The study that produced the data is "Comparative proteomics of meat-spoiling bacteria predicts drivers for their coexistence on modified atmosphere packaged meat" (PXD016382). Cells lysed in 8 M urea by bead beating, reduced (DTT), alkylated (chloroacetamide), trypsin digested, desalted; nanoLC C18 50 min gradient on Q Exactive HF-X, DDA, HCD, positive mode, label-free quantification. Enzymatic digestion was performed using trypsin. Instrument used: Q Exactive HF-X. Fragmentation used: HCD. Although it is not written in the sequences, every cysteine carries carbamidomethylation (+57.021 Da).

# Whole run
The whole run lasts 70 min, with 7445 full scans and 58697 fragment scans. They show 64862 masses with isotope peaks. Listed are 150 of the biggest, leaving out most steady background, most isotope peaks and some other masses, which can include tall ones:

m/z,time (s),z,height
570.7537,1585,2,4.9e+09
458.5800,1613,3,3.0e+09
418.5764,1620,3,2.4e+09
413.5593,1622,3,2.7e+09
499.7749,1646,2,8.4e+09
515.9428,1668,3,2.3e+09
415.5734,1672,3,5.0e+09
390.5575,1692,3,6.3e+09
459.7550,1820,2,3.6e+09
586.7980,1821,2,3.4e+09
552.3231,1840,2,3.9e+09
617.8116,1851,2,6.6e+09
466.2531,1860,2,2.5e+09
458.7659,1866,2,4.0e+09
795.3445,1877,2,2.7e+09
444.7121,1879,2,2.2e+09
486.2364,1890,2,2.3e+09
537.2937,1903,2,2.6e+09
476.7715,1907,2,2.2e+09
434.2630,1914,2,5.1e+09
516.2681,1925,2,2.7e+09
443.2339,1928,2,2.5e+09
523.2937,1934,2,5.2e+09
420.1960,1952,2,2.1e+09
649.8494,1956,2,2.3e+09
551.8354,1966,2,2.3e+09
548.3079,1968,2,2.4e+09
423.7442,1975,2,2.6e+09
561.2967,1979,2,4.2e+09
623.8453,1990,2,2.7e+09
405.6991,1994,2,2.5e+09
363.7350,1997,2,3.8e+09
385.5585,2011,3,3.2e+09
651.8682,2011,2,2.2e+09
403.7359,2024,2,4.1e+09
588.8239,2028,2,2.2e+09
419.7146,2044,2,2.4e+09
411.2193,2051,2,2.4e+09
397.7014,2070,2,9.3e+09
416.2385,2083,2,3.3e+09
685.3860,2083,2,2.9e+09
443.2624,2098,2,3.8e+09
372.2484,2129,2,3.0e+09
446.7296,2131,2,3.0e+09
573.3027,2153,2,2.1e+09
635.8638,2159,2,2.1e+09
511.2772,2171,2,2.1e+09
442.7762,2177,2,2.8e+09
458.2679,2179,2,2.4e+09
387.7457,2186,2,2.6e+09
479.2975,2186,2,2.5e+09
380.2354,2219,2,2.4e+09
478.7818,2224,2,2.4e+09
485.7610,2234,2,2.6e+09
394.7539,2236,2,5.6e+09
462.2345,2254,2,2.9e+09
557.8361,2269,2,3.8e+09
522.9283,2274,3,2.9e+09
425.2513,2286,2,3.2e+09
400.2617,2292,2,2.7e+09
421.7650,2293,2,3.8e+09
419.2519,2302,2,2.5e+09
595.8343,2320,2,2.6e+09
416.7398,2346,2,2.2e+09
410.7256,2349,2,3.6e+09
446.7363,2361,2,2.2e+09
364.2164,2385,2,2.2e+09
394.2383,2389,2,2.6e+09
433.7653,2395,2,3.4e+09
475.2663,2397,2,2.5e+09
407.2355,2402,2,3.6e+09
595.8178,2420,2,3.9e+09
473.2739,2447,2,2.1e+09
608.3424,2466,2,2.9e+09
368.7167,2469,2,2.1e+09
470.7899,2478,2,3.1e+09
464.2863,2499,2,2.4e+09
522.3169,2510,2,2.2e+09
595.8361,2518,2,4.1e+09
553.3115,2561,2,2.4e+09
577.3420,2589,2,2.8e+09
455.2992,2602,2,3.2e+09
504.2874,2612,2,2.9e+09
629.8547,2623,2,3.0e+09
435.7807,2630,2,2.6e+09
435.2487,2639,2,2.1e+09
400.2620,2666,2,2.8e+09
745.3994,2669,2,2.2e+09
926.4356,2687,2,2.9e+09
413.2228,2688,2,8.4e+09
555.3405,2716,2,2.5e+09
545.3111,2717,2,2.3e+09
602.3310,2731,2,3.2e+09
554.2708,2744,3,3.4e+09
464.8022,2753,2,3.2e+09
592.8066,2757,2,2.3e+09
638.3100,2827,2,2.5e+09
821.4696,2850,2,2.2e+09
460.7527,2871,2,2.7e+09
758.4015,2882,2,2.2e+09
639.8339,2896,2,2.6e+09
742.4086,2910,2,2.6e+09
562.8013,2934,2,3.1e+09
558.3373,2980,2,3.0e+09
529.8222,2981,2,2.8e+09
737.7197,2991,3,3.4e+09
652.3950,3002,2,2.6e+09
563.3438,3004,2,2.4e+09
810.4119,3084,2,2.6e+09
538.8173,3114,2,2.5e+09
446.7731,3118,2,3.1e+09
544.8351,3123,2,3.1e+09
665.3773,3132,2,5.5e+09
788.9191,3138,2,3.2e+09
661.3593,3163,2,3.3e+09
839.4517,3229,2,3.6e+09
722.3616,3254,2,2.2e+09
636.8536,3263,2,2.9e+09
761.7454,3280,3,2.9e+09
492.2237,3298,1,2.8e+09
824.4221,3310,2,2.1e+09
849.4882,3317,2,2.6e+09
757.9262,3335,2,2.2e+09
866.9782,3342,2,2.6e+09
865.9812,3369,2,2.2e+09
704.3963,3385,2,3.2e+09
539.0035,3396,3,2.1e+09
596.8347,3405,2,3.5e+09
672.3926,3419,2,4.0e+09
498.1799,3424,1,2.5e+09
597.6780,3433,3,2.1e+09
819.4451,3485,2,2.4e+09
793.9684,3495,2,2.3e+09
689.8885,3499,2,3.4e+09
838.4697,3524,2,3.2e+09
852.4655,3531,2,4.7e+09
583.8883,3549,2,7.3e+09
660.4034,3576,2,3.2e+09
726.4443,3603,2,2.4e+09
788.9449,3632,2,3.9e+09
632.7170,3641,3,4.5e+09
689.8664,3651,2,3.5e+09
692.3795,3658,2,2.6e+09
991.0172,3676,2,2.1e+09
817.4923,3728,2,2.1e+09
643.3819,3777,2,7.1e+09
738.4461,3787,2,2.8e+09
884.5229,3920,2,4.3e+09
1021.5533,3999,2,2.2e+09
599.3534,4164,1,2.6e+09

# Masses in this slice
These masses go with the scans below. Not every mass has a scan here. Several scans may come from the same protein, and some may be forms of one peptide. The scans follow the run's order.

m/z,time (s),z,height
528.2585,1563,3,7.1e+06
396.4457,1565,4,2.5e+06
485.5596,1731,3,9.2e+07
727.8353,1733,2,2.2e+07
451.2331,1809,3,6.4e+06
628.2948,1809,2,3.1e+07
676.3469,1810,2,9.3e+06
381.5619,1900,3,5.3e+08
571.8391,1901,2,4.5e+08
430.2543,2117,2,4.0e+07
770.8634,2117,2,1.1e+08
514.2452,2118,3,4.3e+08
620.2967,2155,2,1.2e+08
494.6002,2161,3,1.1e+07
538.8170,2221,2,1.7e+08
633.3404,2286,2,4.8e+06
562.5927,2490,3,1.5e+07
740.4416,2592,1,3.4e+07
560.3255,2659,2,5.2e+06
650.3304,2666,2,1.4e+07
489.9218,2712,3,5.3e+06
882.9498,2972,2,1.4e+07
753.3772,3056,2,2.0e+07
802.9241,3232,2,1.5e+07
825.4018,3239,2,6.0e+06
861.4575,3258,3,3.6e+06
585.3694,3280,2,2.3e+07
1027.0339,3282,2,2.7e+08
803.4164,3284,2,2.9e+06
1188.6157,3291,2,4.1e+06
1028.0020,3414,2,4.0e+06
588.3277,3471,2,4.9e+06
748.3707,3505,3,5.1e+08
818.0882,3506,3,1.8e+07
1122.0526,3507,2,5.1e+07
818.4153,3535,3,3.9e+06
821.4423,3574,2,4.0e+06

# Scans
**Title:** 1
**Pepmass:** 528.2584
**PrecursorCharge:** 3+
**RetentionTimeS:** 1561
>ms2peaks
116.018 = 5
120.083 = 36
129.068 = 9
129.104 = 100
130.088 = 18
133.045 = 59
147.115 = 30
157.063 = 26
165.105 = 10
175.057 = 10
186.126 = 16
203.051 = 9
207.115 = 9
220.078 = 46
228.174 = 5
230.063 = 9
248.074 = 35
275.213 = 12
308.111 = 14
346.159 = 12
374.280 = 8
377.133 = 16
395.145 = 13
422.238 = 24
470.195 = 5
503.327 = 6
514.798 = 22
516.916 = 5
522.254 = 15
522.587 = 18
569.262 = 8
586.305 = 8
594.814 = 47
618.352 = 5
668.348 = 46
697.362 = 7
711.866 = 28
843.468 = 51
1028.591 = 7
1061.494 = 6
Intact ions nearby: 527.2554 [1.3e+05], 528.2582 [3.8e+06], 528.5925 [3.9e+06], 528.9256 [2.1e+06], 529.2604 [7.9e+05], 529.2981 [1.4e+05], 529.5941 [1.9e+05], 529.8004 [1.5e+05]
Explained peaks:
ion	m/z
y1	147.115
y2	275.213
y3	374.280
y4	503.327
y5	618.352
y7	843.468
y7++	422.238
y9	1028.591
y9++	514.798
y10++	594.814
y11++	668.348
y12++	711.866
b2	248.074
b3	395.145
y1-H2O	129.104
y1-NH3	130.088
y10-NH3++	586.305
b2-H2O	230.063
b3-H2O	377.133
a1	133.045
a2	220.078
p-H2O+++	522.254
p-NH3+++	522.587
int GK	186.126
int VK	228.174
int FC	308.111
int CGK	346.159
int PQDE	470.195
int PQDEV	569.262
int PQDEVK	697.362
imm. F	120.083
Interpretation: CSFCGKPQDEVKK, 99%

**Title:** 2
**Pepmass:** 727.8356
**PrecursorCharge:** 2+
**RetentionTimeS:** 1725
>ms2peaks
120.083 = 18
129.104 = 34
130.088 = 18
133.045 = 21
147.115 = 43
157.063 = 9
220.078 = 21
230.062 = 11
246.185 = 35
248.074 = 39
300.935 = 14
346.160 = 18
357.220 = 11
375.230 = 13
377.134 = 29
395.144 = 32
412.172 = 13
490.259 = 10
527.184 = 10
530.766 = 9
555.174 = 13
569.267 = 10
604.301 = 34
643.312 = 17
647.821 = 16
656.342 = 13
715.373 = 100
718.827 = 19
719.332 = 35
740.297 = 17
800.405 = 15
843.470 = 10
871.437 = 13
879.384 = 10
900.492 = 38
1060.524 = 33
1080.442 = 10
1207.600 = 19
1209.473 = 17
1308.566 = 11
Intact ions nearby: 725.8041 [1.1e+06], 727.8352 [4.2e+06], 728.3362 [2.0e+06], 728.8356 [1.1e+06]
Against scan 1, this peptide measures about 128.10 Da lighter. Shared peaks include scan 1's b2, b3 and y1. Shifted by that mass: scan 1's y3 to 246.185 (y2 here), y4 to 375.230 (y3 here), y5 to 490.259 (y4 here), y7 to 715.373 (y6 here), y9 to 900.492 (y8 here).
Explained peaks:
ion	m/z
y1	147.115
y2	246.185
y3	375.230
y4	490.259
y6	715.373
y7	843.470
y8	900.492
y9	1060.524
y9++	530.766
y10	1207.600
y10++	604.301
y11++	647.821
b2	248.074
b3	395.144
b4	555.174
b6	740.297
b9	1080.442
b11	1308.566
y1-H2O	129.104
y1-NH3	130.088
y3-H2O	357.220
b2-H2O	230.062
b3-H2O	377.134
a1	133.045
a2	220.078
a4	527.184
p-H2O++	718.827
int CGK	346.160
int PQDEV	569.267
imm. F	120.083
Interpretation: CSFCGKPQDEVK, 99%

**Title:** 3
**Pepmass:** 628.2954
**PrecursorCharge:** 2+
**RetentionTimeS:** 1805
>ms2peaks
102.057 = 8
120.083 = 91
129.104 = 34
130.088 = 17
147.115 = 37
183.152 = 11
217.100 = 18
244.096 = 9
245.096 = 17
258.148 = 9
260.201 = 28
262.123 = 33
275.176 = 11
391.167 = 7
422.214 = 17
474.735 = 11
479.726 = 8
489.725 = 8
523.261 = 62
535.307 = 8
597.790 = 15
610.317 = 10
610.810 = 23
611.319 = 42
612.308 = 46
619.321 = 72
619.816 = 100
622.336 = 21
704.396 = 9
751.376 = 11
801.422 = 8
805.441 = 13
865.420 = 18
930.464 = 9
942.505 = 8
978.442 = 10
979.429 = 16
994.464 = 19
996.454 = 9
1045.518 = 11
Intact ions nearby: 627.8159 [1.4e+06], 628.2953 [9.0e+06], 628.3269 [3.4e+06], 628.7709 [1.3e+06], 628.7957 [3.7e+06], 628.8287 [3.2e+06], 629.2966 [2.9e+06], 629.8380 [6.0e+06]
Explained peaks:
ion	m/z
y1	147.115
y2	275.176
y3	422.214
y5	622.336
y6	751.376
y7	865.420
y8	994.464
b2	262.123
b3	391.167
y1-H2O	129.104
y1-NH3	130.088
y2-NH3	258.148
y7-CH4SO	801.422
y8-CH4SO	930.464
b2-NH3	245.096
imm. E	102.057
imm. F	120.083
Interpretation: FNENESLM(+15.99)QK, 99%

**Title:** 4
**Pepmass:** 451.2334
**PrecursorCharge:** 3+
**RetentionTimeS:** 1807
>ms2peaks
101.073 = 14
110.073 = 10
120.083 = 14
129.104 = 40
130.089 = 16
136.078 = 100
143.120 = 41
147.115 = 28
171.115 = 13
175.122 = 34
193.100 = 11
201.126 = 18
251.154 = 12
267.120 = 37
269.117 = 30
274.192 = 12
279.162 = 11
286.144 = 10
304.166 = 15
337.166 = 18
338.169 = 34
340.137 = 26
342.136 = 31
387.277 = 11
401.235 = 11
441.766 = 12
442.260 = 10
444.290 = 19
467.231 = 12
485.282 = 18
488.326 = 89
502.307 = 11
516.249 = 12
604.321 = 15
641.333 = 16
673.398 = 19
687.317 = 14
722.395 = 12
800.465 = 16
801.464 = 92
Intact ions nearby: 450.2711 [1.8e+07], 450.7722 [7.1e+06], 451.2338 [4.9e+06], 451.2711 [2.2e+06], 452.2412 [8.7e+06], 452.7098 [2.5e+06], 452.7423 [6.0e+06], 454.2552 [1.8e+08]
Explained peaks:
ion	m/z
y1	147.115
y4	502.307
y6	722.395
b2	251.154
b4	467.231
b6	687.317
y1-H2O	129.104
y1-NH3	130.089
y4-NH3	485.282
imm. Q	101.073
imm. H	110.073
imm. Y	136.078
Interpretation: LHDTYGYQQVK, 99%

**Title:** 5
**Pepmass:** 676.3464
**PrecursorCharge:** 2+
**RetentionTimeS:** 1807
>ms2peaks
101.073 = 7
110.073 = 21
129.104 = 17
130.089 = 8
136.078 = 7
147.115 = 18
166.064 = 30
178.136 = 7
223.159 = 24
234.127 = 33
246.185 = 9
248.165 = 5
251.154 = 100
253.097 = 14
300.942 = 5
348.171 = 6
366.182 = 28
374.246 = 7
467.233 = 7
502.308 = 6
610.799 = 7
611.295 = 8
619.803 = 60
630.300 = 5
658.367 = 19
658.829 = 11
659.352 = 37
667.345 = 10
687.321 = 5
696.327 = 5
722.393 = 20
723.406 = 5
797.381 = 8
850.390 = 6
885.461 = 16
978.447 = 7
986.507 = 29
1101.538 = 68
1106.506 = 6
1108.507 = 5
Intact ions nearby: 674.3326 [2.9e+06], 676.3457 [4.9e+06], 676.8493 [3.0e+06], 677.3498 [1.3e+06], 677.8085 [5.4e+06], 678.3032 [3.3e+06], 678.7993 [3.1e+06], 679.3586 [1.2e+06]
The same neutral mass as scan 4, at another charge and at about the same time. Recurring here: that scan's b2, b4, b6, y1, y4 and y6.
Explained peaks:
ion	m/z
y1	147.115
y2	246.185
y3	374.246
y4	502.308
y6	722.393
y7	885.461
y8	986.507
y9	1101.538
y10++	619.803
b2	251.154
b3	366.182
b4	467.233
b5	630.300
b6	687.321
b7	850.390
b8	978.447
b9	1106.506
y1-H2O	129.104
y1-NH3	130.089
y10-H2O++	610.799
y10-NH3++	611.295
b3-H2O	348.171
a2	223.159
p-H2O++	667.345
int HD	253.097
imm. Q	101.073
imm. H	110.073
imm. Y	136.078
Interpretation: LHDTYGYQQVK, 99%

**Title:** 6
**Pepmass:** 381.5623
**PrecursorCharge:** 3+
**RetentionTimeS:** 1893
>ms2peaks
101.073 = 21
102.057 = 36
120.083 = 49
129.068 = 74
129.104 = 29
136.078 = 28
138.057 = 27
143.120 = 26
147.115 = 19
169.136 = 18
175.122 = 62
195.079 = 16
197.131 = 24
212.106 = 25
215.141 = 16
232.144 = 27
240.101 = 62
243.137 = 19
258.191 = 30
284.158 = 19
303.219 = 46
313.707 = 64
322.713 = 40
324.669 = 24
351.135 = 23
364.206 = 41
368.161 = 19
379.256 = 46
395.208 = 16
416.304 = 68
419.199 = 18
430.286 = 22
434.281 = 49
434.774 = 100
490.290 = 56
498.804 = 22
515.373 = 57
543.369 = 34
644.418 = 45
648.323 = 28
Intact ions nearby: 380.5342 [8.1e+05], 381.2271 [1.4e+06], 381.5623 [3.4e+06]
Explained peaks:
ion	m/z
y1	175.122
y2	303.219
y3	416.304
y4	515.373
y4++	258.191
y5	644.418
y5++	322.713
y6++	379.256
y5-H2O++	313.707
y7-H2O++	434.281
y7-NH3++	434.774
y8-NH3++	498.804
b2-H2O	240.101
b3-H2O	368.161
a1	102.057
int LE-CO	215.141
int LE	243.137
imm. Q	101.073
Interpretation: EQQLEVIKR, 99%

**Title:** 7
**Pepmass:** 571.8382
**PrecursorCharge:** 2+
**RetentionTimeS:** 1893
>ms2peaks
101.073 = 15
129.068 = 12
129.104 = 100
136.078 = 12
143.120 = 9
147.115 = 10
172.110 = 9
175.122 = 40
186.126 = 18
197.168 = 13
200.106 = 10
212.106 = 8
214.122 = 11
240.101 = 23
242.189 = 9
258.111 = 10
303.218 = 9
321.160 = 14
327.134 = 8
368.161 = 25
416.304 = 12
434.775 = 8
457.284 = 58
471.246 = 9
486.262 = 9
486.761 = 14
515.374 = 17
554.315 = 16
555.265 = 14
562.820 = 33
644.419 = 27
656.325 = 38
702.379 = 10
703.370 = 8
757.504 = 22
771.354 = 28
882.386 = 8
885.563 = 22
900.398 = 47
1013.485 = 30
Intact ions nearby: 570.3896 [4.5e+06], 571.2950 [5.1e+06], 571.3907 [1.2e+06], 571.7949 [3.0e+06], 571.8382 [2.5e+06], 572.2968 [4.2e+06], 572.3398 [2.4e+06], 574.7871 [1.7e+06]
The same neutral mass as scan 6, at another charge and at about the same time. Recurring here: that scan's y1, y2, y3, y4 and y5.
Explained peaks:
ion	m/z
y1	175.122
y2	303.218
y3	416.304
y4	515.374
y5	644.419
y6	757.504
y7	885.563
b2	258.111
y7-NH3++	434.775
b2-H2O	240.101
b3-H2O	368.161
imm. Q	101.073
Interpretation: EQQLEVIKR, 99%

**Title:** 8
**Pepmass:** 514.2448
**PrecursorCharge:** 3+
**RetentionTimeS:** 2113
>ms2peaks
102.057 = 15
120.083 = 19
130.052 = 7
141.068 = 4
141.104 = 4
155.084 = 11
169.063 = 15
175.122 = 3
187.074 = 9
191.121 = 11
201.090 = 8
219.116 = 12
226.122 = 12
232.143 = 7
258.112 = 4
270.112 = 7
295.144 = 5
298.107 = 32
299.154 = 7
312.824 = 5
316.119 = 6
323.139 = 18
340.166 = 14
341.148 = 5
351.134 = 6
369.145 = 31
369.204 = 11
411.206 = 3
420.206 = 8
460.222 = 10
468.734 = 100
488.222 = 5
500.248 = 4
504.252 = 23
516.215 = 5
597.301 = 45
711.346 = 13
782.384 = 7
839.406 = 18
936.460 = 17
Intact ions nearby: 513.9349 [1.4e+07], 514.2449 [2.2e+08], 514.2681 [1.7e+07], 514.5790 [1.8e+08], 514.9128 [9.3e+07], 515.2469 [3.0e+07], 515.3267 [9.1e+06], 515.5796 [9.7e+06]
Explained peaks:
ion	m/z
y1	175.122
y2	232.143
y3	369.204
y4	500.248
y5	597.301
y5++	299.154
y6	711.346
y7	782.384
y8	839.406
y8++	420.206
y9	936.460
y9++	468.734
y10++	504.252
b2	187.074
b3	316.119
y9-NH3++	460.222
b2-H2O	169.063
b3-H2O	298.107
b4-H2O	369.145
b5-H2O	516.215
a1	102.057
int PG	155.084
int AF-CO	191.121
int EA	201.090
int AF	219.116
int APG	226.122
int GEA	258.112
int PGAN	340.166
imm. F	120.083
Interpretation: EGEAFAPGANPMHGR, 99%

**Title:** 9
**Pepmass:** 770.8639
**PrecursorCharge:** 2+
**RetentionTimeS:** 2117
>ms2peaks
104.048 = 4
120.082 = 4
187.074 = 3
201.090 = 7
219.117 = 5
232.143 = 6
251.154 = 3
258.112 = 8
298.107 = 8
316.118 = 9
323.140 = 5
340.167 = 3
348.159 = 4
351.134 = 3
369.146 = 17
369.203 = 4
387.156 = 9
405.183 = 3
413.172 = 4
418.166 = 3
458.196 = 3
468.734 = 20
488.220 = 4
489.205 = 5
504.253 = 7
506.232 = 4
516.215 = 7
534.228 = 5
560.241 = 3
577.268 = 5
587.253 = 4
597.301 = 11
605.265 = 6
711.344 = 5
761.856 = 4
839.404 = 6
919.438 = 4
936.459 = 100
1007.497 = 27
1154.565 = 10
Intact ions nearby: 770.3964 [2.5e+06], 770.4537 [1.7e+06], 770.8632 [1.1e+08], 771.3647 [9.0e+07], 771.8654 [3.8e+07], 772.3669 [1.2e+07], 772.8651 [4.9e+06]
Same neutral mass as scan 8, in a different charge state and at about the same time. Recurring here: scan 8's y2, y3, y5, y6, y8, y9, y9++ and y10++.
Explained peaks:
ion	m/z
y2	232.143
y3	369.203
y5	597.301
y6	711.344
y8	839.404
y9	936.459
y9++	468.734
y10	1007.497
y10++	504.253
y11	1154.565
b2	187.074
b3	316.118
b4	387.156
b5	534.228
b6	605.265
y9-NH3	919.438
b3-H2O	298.107
b4-H2O	369.146
b5-H2O	516.215
b6-H2O	587.253
a5	506.232
a6	577.268
p-H2O++	761.856
int EA	201.090
int AF	219.117
int GEA	258.112
int PGAN	340.167
int EAF	348.159
int GEAF	405.183
imm. F	120.082
Interpretation: EGEAFAPGANPMHGR, 99%

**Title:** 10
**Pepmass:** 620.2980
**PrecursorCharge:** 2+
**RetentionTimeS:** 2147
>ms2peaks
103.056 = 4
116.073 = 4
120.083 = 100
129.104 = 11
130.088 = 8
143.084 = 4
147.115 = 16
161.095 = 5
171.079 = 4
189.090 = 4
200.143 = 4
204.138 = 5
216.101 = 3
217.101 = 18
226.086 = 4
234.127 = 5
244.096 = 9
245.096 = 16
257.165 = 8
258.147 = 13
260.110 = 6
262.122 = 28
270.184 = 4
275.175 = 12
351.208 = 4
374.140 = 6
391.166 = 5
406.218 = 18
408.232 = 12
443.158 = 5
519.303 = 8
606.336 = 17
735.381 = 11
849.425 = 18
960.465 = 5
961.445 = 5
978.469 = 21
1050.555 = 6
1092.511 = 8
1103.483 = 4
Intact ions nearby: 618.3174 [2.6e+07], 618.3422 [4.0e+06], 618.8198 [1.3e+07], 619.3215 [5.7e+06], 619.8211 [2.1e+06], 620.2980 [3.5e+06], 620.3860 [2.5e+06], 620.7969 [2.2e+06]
Relative to scan 3, the neutral mass is about 15.99 Da lighter. Shared peaks include that scan's b2, b3, y1 and y2. Shifted by that mass: that scan's y3 to 406.218, y5 to 606.336, y6 to 735.381, y7 to 849.425, y8 to 978.469.
Explained peaks:
ion	m/z
y1	147.115
y2	275.175
y3	406.218
y4	519.303
y5	606.336
y6	735.381
y7	849.425
y8	978.469
y9	1092.511
b2	262.122
b3	391.166
y1-H2O	129.104
y1-NH3	130.088
y2-H2O	257.165
y2-NH3	258.147
y8-H2O	960.465
y8-NH3	961.445
b2-NH3	245.096
b3-NH3	374.140
a2	234.127
int NE-CO	216.101
int NE-H2O	226.086
int NE	244.096
int MQ	260.110
imm. F	120.083
Interpretation: FNENESLMQK, 99%

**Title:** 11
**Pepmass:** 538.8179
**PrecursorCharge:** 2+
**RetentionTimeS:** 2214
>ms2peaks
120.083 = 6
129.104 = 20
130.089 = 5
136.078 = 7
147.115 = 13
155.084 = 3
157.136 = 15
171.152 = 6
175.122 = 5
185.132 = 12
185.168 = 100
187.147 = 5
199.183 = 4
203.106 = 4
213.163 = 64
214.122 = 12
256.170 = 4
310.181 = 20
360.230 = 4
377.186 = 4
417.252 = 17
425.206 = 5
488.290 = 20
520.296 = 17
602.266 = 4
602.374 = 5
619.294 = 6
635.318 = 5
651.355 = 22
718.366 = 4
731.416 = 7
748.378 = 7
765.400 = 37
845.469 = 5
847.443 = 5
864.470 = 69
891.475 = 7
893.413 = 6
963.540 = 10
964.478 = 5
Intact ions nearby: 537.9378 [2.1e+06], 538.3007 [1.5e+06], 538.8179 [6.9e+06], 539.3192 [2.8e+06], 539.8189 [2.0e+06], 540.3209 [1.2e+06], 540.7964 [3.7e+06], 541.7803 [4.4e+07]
Explained peaks:
ion	m/z
y1	147.115
y3	360.230
y4	417.252
y5	488.290
y6	651.355
y7	765.400
y8	864.470
y9	963.540
b2	213.163
y1-H2O	129.104
y1-NH3	130.089
y7-NH3	748.378
y8-NH3	847.443
a2	185.168
int VN	214.122
int VNY	377.186
imm. Y	136.078
Interpretation: IVVNYAGNVK, 99%

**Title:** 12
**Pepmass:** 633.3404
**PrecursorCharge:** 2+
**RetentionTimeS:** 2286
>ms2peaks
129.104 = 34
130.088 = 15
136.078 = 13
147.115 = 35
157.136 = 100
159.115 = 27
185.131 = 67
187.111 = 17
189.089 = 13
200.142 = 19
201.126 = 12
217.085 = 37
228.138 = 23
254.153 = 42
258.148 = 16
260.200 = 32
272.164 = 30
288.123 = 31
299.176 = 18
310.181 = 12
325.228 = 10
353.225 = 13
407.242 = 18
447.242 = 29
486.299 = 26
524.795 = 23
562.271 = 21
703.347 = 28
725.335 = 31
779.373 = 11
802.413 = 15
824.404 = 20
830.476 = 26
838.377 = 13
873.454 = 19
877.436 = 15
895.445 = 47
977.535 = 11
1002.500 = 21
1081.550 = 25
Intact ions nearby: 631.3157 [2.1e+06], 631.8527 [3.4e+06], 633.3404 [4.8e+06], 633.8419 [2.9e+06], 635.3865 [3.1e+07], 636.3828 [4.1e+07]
Explained peaks:
ion	m/z
y1	147.115
y2	310.181
y3	447.242
y4	562.271
y5	725.335
y6	824.404
y7	895.445
y9	1081.550
b2	185.131
b3	272.164
y1-H2O	129.104
y1-NH3	130.088
b3-H2O	254.153
b4-H2O	353.225
b8-NH3	802.413
a2	157.136
int SV-CO	159.115
int SV	187.111
int LS	201.126
int SVA	258.148
imm. Y	136.078
Interpretation: ALSVAVYN(+0.98)HYK, 99%

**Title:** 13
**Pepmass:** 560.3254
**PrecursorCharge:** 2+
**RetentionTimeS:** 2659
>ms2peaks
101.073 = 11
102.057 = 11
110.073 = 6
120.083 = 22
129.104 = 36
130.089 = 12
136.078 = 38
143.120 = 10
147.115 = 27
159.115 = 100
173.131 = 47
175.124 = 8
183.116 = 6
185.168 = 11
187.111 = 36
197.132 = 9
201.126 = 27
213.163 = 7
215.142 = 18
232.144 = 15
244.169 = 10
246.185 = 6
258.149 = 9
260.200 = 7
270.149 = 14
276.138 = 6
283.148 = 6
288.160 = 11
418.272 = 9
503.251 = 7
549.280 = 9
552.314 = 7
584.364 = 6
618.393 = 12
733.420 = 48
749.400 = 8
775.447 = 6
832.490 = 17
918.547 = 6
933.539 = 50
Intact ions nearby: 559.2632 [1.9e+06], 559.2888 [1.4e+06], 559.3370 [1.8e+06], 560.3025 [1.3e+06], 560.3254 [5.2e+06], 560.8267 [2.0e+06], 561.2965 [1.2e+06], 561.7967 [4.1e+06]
Explained peaks:
ion	m/z
y1	147.115
y2	260.200
y4	418.272
y6	618.393
y7	733.420
y8	832.490
y9	933.539
b2	187.111
b3	288.160
y1-H2O	129.104
y1-NH3	130.089
b3-H2O	270.149
a2	159.115
int VT-CO	173.131
int VT-H2O	183.116
int VT	201.126
Interpretation: SVTVDSLSAIK, 99%

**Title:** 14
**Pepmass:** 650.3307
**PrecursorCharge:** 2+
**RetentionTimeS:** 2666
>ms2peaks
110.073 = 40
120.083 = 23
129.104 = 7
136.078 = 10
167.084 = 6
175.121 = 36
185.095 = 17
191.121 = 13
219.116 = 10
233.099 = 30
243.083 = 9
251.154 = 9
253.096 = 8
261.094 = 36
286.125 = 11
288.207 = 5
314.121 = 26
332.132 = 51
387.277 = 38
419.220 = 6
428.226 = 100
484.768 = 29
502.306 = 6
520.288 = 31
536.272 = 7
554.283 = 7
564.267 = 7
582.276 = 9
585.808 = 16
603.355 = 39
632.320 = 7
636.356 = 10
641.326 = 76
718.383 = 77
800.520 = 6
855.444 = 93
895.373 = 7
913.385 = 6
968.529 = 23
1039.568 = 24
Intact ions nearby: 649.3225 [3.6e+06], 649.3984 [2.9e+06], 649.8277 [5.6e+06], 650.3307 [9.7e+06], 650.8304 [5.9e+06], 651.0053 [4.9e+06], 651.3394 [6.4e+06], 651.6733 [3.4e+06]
Explained peaks:
ion	m/z
y1	175.121
y2	288.207
y3	387.277
y4	502.306
y5	603.355
y6	718.383
y7	855.444
y7++	428.226
y8	968.529
y8++	484.768
y9	1039.568
y9++	520.288
y10++	585.808
b2	261.094
b3	332.132
b5	582.276
b8	913.385
y7-H2O++	419.220
b2-H2O	243.083
b3-H2O	314.121
b5-H2O	564.267
b8-H2O	895.373
a2	233.099
a5	554.283
p-H2O++	641.326
int LH	251.154
int HD	253.096
imm. H	110.073
Interpretation: EMALHDTDVLR, 99%

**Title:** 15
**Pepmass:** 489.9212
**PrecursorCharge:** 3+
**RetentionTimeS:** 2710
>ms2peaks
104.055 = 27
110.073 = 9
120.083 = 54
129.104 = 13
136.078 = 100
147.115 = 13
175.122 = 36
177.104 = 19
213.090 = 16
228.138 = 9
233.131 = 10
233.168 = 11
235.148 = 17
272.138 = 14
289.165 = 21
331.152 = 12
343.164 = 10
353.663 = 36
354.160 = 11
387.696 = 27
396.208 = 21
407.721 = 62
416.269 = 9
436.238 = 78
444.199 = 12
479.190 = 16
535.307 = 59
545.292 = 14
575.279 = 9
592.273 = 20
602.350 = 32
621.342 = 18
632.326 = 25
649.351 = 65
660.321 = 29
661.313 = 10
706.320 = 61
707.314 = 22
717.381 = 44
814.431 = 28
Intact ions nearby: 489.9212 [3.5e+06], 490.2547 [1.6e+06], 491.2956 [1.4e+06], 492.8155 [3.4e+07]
Explained peaks:
ion	m/z
y1	175.122
y2	289.165
y3	436.238
y4	535.307
y5	649.351
b4	479.190
b5	592.273
b6	706.320
b6++	353.663
y2-NH3	272.138
y5-NH3	632.326
int LN	228.138
imm. M	104.055
imm. H	110.073
imm. F	120.083
Interpretation: M(+15.99)GHHLNINVFNR, 98%

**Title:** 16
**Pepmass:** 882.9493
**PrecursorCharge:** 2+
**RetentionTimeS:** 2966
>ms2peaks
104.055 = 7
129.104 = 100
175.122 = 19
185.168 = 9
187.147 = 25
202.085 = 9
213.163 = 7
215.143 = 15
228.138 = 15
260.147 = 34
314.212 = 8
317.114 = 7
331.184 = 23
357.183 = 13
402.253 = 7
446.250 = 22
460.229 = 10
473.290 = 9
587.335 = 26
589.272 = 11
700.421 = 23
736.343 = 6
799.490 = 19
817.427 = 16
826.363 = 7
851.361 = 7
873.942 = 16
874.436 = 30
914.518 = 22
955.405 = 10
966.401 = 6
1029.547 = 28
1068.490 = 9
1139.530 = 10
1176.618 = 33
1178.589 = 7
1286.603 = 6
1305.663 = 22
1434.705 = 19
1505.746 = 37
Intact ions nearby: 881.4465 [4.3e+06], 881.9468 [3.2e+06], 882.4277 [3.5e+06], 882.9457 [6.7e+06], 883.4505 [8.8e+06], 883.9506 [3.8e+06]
Explained peaks:
ion	m/z
y1	175.122
y3	402.253
y4	473.290
y5	587.335
y6	700.421
y7	799.490
y8	914.518
y9	1029.547
y10	1176.618
y11	1305.663
y12	1434.705
y13	1505.746
y14++	817.427
b2	260.147
b3	331.184
b4	460.229
b5	589.272
b6	736.343
b8	966.401
p-H2O++	873.942
p-NH3++	874.436
int VI-CO	185.168
int VI	213.163
int IN	228.138
imm. M	104.055
Interpretation: MKAEEFDDVINANLR, 99%

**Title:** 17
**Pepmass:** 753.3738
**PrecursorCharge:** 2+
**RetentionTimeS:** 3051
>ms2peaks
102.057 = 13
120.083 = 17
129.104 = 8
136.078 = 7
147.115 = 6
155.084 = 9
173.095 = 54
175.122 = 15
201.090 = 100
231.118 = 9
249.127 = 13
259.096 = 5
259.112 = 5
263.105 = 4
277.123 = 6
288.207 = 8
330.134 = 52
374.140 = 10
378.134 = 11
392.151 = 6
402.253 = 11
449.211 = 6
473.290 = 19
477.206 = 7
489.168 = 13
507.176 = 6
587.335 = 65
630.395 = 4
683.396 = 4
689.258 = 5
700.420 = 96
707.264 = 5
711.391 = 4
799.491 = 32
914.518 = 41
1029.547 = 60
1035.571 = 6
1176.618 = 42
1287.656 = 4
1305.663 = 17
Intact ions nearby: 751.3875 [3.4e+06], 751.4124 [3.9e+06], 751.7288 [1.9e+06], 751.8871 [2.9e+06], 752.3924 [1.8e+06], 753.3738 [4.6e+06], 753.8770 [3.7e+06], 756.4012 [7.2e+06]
Relative to scan 16, the neutral mass is about 259.15 Da lighter. Shared peaks include scan 16's y4, y5, y6, y7, y8, y9, y10 and y11. Shifted by that mass: that scan's b8 to 707.264 (b6 here).
Explained peaks:
ion	m/z
y1	175.122
y2	288.207
y3	402.253
y4	473.290
y5	587.335
y6	700.420
y7	799.491
y8	914.518
y9	1029.547
y10	1176.618
y11	1305.663
b2	201.090
b3	330.134
b4	477.206
b6	707.264
y6-NH3	683.396
y11-H2O	1287.656
b6-H2O	689.258
a2	173.095
a4	449.211
int EF-CO	249.127
int EE	259.096
int EF-H2O	259.112
int FD	263.105
int EF	277.123
int EFD-H2O	374.140
int FDD	378.134
int EFD	392.151
int EFDD	507.176
imm. E	102.057
imm. F	120.083
Interpretation: AEEFDDVINANLR, 99%

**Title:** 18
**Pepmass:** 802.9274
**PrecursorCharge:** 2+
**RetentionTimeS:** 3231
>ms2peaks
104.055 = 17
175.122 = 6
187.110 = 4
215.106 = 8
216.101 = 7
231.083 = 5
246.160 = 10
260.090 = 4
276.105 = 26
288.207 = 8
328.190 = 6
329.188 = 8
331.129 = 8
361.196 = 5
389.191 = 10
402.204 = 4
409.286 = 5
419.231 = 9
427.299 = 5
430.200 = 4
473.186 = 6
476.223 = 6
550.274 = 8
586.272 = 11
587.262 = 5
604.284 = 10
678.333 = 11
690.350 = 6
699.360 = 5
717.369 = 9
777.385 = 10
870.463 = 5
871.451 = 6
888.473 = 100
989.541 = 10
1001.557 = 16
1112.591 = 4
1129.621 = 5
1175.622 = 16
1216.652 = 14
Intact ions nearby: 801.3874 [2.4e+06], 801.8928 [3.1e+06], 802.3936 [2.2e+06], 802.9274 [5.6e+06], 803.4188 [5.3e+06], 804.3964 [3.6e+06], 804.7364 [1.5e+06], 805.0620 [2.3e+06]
Explained peaks:
ion	m/z
y4	419.231
y5	550.274
y7	678.333
y9	888.473
y10	1001.557
y11	1129.621
y12	1216.652
b3	276.105
b4	389.191
b5	476.223
b6	604.284
b7	717.369
y4-NH3	402.204
y9-H2O	870.463
y9-NH3	871.451
y11-NH3	1112.591
b6-H2O	586.272
b6-NH3	587.262
b7-H2O	699.360
a4	361.196
int SQ	216.101
int LSQ	329.188
imm. M	104.055
Interpretation: SGMLSQIPLGAMGNTK, 90%
Further peaks fit a co-eluting peptide: GSDAVWVLSGSEIER (2+), giving y1 175.122, b3 260.090, b4 331.129, b5 430.200, y6 690.350, y7 777.385, y9 989.541, y10 1175.622

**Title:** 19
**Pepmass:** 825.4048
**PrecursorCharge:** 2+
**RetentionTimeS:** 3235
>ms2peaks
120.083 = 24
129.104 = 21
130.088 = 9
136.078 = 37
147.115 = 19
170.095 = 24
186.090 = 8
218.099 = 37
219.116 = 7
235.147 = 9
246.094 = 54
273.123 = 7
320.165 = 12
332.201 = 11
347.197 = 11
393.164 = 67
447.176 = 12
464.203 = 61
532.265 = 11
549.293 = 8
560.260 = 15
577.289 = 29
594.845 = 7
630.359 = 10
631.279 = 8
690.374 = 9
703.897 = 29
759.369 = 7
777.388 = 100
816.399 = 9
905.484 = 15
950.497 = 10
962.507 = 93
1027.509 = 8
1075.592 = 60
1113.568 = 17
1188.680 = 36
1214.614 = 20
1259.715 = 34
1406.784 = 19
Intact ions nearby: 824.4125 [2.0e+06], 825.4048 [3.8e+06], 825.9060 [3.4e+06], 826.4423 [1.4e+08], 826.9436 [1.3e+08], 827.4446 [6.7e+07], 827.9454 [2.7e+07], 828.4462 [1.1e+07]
Explained peaks:
ion	m/z
y1	147.115
y8	950.497
y9	1113.568
y10	1214.614
b3	186.090
b4	273.123
y1-H2O	129.104
y1-NH3	130.088
y13-H2O++	759.369
p-H2O++	816.399
imm. Y	136.078
Interpretation: GGASYTYDTMLELTK, 90%

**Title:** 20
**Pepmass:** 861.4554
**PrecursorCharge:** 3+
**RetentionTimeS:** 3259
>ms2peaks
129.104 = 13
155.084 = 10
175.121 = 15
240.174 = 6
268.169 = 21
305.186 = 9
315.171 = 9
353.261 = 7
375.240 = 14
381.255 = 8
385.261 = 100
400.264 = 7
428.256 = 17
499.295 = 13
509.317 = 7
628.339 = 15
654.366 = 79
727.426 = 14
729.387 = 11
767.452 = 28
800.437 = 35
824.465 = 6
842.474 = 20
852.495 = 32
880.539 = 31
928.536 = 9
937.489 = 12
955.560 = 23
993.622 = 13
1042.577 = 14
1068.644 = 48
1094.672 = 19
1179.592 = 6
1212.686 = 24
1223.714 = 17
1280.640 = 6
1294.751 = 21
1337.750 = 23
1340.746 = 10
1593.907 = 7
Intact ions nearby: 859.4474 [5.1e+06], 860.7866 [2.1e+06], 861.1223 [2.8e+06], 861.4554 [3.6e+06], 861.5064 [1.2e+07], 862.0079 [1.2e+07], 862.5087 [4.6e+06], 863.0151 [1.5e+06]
Explained peaks:
ion	m/z
y3	305.186
y9	937.489
y12	1179.592
y13	1280.640
b5	499.295
y1-H2O	129.104
Interpretation: QGTIVNMTSVVGITGNAGQANYVASK at M+2, 60%

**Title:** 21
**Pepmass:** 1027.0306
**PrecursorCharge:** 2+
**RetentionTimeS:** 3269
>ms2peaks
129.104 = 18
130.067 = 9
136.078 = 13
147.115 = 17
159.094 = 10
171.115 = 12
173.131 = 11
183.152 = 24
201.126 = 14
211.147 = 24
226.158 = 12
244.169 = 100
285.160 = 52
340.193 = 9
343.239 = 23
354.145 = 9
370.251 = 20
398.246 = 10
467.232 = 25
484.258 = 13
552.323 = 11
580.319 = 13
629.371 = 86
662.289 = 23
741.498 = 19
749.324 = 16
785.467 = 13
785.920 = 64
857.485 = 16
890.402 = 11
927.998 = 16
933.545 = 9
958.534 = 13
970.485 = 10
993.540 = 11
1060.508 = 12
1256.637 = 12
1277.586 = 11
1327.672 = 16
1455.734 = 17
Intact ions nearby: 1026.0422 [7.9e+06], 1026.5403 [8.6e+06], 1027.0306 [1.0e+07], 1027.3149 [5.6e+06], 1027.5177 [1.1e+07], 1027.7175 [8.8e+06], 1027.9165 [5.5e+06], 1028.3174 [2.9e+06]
Explained peaks:
ion	m/z
y1	147.115
y2	244.169
y3	343.239
y9	993.540
y18++	970.485
b2	211.147
b8	890.402
b10	1060.508
y1-H2O	129.104
y2-H2O	226.158
a2	183.152
int PYSEGQ	662.289
imm. Y	136.078
Interpretation: LPYSEGQDGISN(+0.98)TFSIVPK, 75%

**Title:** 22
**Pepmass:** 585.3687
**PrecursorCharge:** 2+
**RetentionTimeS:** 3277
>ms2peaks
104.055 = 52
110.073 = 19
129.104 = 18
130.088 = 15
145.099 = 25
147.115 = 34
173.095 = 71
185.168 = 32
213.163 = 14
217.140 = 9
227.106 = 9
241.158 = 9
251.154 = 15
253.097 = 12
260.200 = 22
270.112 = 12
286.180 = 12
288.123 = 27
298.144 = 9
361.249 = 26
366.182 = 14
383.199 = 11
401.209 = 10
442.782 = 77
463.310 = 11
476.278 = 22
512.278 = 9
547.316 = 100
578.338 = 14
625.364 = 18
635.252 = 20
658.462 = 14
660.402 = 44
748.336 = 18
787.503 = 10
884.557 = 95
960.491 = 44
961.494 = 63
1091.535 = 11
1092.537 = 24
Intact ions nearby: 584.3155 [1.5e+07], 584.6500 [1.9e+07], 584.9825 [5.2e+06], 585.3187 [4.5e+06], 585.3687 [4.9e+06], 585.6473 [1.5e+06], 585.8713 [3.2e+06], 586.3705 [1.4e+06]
Explained peaks:
ion	m/z
y1	147.115
y2	260.200
y6	658.462
y7	787.503
y8	884.557
y8++	442.782
b2	173.095
b3	286.180
b5	512.278
y1-H2O	129.104
y1-NH3	130.088
a2	145.099
int PEA	298.144
int PEATLL	625.364
Interpretation: TAIPEATLLLK, 99%

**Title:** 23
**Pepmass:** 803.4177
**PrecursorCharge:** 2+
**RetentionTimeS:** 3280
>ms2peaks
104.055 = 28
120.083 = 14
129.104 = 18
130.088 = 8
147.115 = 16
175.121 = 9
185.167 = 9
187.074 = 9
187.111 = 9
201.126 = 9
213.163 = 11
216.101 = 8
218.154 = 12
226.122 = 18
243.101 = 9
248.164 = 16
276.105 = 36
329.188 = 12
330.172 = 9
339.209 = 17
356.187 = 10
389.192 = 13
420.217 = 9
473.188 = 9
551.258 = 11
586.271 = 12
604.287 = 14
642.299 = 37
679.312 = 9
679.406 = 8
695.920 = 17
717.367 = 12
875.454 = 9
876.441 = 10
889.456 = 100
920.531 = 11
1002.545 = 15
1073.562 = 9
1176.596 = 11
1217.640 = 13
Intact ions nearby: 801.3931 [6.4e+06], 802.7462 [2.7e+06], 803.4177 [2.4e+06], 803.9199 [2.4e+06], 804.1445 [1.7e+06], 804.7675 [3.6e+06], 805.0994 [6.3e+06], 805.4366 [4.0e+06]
Compared with scan 18, the neutral mass is about 0.98 Da heavier. Recurring here: that scan's b3, b4, b6 and b7. Shifted by that mass: scan 18's y4 to 420.217, y5 to 551.258, y7 to 679.312, y9 to 889.456, y10 to 1002.545.
Explained peaks:
ion	m/z
y1	147.115
y2	248.164
y4	420.217
y5	551.258
y7	679.312
y9	889.456
y10	1002.545
y12	1217.640
b3	276.105
b4	389.192
b6	604.287
b7	717.367
y1-H2O	129.104
y1-NH3	130.088
b6-H2O	586.271
int LS	201.126
int SQ	216.101
int LSQ	329.188
int QIP	339.209
imm. M	104.055
Interpretation: SGMLSQIPLGAMGN(+0.98)TK, 98%

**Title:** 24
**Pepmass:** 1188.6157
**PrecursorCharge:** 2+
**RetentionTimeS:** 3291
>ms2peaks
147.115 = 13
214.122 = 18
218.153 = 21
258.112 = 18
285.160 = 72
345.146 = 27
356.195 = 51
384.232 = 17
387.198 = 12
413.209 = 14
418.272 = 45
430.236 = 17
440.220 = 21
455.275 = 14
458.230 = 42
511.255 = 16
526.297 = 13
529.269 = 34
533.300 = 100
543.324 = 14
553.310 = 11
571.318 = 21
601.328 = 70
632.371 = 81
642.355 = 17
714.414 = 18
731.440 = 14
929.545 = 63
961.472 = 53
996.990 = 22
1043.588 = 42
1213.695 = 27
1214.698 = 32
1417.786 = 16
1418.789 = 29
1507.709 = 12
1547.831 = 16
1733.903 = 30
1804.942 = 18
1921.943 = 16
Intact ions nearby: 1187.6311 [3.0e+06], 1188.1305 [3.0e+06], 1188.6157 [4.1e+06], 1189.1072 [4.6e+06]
Explained peaks:
ion	m/z
y1	147.115
y5	601.328
y6	714.414
y13	1507.709
y17	1921.943
y17++	961.472
y18++	996.990
b2	214.122
b3	285.160
b4	384.232
int NAVA	356.195
Interpretation: VNAVAPGFIDTDM(+15.99)TDVLPEEVK, 90%

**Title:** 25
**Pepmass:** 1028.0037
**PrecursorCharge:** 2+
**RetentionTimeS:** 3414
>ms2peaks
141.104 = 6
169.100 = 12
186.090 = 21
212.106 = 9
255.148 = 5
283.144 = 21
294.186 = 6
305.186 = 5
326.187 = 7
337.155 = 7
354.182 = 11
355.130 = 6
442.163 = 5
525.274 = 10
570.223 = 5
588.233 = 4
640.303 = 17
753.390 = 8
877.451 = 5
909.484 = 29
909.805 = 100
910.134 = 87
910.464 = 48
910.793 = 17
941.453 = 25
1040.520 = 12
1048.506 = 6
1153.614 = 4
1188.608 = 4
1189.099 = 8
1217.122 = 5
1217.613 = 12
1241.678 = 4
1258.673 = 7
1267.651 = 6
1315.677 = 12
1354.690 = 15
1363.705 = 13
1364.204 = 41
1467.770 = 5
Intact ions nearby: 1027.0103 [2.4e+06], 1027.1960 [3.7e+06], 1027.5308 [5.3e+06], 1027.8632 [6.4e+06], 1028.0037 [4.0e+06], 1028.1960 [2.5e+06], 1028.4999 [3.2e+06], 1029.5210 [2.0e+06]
Explained peaks:
ion	m/z
y3	305.186
y5	525.274
y6	640.303
y7	753.390
y9	941.453
y10	1040.520
y11	1153.614
y12	1267.651
y13	1354.690
y14	1467.770
b5	588.233
b3-H2O	355.130
b4-H2O	442.163
b5-H2O	570.223
Interpretation: EENSQISNLVGMLDGYSAK, 99%

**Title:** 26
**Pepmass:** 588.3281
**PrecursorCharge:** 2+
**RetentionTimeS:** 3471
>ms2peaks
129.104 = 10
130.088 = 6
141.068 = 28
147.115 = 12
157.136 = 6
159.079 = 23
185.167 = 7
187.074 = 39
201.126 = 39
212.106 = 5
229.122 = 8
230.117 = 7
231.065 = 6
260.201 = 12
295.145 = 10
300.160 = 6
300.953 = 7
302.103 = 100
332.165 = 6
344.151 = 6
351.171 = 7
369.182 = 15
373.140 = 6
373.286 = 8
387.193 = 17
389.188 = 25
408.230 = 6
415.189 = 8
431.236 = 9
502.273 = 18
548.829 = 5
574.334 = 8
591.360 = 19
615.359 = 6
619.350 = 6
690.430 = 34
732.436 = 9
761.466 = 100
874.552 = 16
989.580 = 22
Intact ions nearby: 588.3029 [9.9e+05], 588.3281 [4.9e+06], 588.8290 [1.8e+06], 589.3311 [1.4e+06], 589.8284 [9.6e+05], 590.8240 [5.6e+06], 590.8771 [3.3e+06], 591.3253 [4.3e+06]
Explained peaks:
ion	m/z
y1	147.115
y2	260.201
y3	373.286
y4	591.360
y5	690.430
y6	761.466
y7	874.552
y8	989.580
b2	187.074
b3	302.103
b4	415.189
y1-H2O	129.104
y1-NH3	130.088
y4-NH3	574.334
a2	159.079
a4	387.193
int DI-CO	201.126
int DI	229.122
int DD	231.065
int DIA	300.160
int W(+31.99)L	332.165
int DDI	344.151
int AVW(+31.99)	389.188
int VW(+31.99)L	431.236
int IAVW(+31.99)	502.273
Interpretation: ADDIAVW(+31.99)LLK, 90%

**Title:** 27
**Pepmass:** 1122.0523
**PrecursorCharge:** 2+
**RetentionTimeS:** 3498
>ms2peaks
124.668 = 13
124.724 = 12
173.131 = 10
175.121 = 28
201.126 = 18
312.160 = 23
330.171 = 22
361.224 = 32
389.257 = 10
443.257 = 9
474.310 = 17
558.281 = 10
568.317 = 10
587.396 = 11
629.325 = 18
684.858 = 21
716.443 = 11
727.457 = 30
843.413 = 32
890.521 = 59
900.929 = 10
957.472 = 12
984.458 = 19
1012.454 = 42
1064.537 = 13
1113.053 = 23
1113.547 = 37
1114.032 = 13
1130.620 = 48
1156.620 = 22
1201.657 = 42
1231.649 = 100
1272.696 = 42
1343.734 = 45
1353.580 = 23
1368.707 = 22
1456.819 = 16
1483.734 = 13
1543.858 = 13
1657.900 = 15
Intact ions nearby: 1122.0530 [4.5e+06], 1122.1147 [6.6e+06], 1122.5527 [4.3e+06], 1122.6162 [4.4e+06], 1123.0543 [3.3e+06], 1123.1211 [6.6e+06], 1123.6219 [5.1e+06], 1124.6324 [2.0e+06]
Explained peaks:
ion	m/z
y1	175.121
y3	389.257
y6	727.457
y7	890.521
y10	1231.649
y11	1368.707
y11++	684.858
y12	1483.734
y14++	843.413
y15++	900.929
y16++	957.472
y18++	1064.537
b3	330.171
b4	443.257
b5	558.281
b6	629.325
b9	1012.454
b12	1353.580
b3-H2O	312.160
a9	984.458
p-H2O++	1113.053
p-NH3++	1113.547
Interpretation: DTLLDAMDHPEDYPQLTIR, 99%
Further peaks fit a co-eluting peptide: TVVNTANSLAAAGEEVEIISVR (2+), giving b2 201.126, y3 361.224, y4 474.310, y5 587.396, y6 716.443, y10 1130.620, y11 1201.657, y12 1272.696, y13 1343.734, y14 1456.819, y15 1543.858, y16 1657.900

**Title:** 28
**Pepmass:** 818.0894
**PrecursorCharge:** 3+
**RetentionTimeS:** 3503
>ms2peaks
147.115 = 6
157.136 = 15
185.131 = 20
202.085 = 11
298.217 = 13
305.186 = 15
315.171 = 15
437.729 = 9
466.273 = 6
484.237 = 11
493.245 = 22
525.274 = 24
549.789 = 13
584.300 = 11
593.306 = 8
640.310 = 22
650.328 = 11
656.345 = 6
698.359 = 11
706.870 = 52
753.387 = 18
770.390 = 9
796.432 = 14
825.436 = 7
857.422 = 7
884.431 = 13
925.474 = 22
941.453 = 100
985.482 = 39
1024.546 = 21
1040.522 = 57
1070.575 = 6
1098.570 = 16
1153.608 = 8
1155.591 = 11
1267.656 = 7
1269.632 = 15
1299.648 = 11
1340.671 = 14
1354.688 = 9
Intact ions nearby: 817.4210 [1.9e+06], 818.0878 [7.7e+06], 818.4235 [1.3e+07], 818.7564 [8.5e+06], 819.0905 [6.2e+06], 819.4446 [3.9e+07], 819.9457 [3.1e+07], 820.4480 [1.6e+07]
Against scan 25, this peptide measures about 397.25 Da heavier. The peaks in common include that scan's y3, y5, y7, y9, y10, y11, y12 and y13. Moved by the same mass: that scan's b5 to 985.482 (b9 here).
Explained peaks:
ion	m/z
y1	147.115
y3	305.186
y5	525.274
y7	753.387
y8	884.431
y9	941.453
y10	1040.522
y11	1153.608
y12	1267.656
y13	1354.688
b2	185.131
b6	656.345
b7	770.390
b8	857.422
b9	985.482
b9++	493.245
b10	1098.570
b10++	549.789
b11++	593.306
b12	1299.648
b12++	650.328
b13++	706.870
b9-H2O++	484.237
b11-H2O++	584.300
b13-NH3++	698.359
a2	157.136
a10	1070.575
int NS	202.085
int ISN	315.171
Interpretation: ALGREENSQISNLVGMLDGYSAK, 99%

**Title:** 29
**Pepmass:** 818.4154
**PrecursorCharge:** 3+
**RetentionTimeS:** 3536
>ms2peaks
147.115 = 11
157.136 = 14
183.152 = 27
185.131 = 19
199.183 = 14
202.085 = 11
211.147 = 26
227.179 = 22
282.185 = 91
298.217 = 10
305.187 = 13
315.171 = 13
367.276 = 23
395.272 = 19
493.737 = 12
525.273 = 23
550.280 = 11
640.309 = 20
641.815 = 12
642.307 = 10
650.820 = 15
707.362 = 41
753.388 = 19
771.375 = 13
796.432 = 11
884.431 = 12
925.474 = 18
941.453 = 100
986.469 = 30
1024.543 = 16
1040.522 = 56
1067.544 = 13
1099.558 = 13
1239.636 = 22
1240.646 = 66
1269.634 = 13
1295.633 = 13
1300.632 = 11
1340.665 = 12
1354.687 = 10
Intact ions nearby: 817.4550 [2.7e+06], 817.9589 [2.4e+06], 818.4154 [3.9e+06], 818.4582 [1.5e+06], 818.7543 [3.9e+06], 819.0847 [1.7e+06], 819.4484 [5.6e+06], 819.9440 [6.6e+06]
Compared with scan 28, this peptide measures about 0.98 Da heavier. Shared peaks include that scan's y1, y3, y5, y7, y8, y9, y10 and y13. Moved by the same mass, divided by the ion's charge: that scan's b7 to 771.375, b9 to 986.469, b9++ to 493.737, b10 to 1099.558, b10++ to 550.280.
Explained peaks:
ion	m/z
y1	147.115
y3	305.187
y5	525.273
y6	640.309
y7	753.388
y8	884.431
y9	941.453
y10	1040.522
y13	1354.687
b2	185.131
b7	771.375
b9	986.469
b9++	493.737
b10	1099.558
b10++	550.280
b12	1300.632
b12++	650.820
b13++	707.362
b12-H2O++	641.815
b12-NH3++	642.307
a2	157.136
int SN	202.085
int ISN	315.171
Interpretation: ALGREEN(+0.98)SQISNLVGMLDGYSAK, 95%

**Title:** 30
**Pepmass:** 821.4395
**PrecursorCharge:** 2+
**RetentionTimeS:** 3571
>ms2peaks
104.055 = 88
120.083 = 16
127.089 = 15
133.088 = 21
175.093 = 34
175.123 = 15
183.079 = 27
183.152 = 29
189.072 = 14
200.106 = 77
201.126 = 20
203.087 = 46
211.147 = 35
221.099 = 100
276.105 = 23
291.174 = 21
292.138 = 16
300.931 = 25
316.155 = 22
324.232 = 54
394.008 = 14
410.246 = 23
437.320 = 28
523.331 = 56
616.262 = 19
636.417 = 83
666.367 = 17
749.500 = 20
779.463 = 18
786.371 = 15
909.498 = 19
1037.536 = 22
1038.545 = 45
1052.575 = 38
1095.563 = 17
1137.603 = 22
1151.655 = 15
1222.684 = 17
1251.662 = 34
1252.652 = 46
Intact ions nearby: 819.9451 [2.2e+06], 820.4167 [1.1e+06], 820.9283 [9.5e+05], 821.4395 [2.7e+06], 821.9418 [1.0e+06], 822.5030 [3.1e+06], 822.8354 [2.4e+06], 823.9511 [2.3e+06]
Explained peaks:
ion	m/z
y2	221.099
y3	292.138
b2	200.106
b4	410.246
b5	523.331
b6	636.417
b7	749.500
y2-H2O	203.087
b2-NH3	183.079
int PI-CO	183.152
int PI	211.147
int SEV	316.155
int PIL	324.232
int PILI	437.320
imm. M	104.055
Interpretation: AQPILILNDGSEVAMA, 99%

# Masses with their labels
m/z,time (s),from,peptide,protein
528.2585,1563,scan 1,CSFCGKPQDEVKK,clpX
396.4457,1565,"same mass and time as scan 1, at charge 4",CSFCGKPQDEVKK,clpX
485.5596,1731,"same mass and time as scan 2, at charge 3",CSFCGKPQDEVK,clpX
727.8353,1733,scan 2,CSFCGKPQDEVK,clpX
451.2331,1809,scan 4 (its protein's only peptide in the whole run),LHDTYGYQQVK,DUF1033 domain-containing protein (A0A1D2LCZ6) (rests on one peptide)
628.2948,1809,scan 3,FNENESLM(+15.99)QK,clpX
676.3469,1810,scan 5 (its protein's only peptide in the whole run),LHDTYGYQQVK,DUF1033 domain-containing protein (A0A1D2LCZ6) (rests on one peptide)
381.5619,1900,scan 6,EQQLEVIKR,pflB
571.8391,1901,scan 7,EQQLEVIKR,pflB
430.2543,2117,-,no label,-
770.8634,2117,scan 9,EGEAFAPGANPMHGR,pflB
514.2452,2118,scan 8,EGEAFAPGANPMHGR,pflB
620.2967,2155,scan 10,FNENESLMQK,clpX
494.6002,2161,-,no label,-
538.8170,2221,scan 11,IVVNYAGNVK,fabG
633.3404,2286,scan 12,ALSVAVYN(+0.98)HYK,clpX
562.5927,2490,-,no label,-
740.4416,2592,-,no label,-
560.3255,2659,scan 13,SVTVDSLSAIK,pflB
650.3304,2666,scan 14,EMALHDTDVLR,pflB
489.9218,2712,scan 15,M(+15.99)GHHLNINVFNR,pflB
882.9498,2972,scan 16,MKAEEFDDVINANLR,fabG
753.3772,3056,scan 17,AEEFDDVINANLR,fabG
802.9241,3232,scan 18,SGMLSQIPLGAMGNTK,fabG
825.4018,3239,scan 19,GGASYTYDTMLELTK,nadD
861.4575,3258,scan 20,QGTIVNMTSVVGITGNAGQANYVASK at M+2 (uncertain),"fabG, if the peptide is right"
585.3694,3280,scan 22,TAIPEATLLLK,aseR
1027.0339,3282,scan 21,LPYSEGQDGISN(+0.98)TFSIVPK (uncertain),"pflB, if the peptide is right"
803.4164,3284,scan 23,SGMLSQIPLGAMGN(+0.98)TK,fabG
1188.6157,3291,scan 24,VNAVAPGFIDTDM(+15.99)TDVLPEEVK,fabG
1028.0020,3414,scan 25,EENSQISNLVGMLDGYSAK,pflB
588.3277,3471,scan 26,ADDIAVW(+31.99)LLK,pflB
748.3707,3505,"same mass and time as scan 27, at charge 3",DTLLDAMDHPEDYPQLTIR,pflB
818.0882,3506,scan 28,ALGREENSQISNLVGMLDGYSAK,pflB
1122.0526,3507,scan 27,DTLLDAMDHPEDYPQLTIR,pflB
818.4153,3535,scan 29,ALGREEN(+0.98)SQISNLVGMLDGYSAK,pflB
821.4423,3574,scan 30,AQPILILNDGSEVAMA,clpX

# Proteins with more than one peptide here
- Scans 1, 2, 3, 10, 12 and 30: 5 peptides of ATP-dependent Clp protease ATP-binding subunit ClpX (clpX, A0A1D2K6L5). These scans cover residues 12-24, 84-94, 275-284 and 402-417 of its 417 residues.
- Scans 6, 7, 8, 9, 13, 14, 15, 25, 26, 27, 28 and 29: 9 peptides of Formate acetyltransferase (pflB, A0A2X0QM41). These scans cover residues 511-521, 531-541, 574-583, 626-640, 674-727 and 741-749 of its 755 residues. Scan 21 may belong here too.
- Scans 11, 16, 17, 18, 23 and 24: 5 peptides of 3-oxoacyl-[acyl-carrier-protein] reductase (fabG, A0A1D2K7E9). These scans cover residues 32-41, 103-117 and 181-218 of its 248 residues. Scan 20 may belong here too.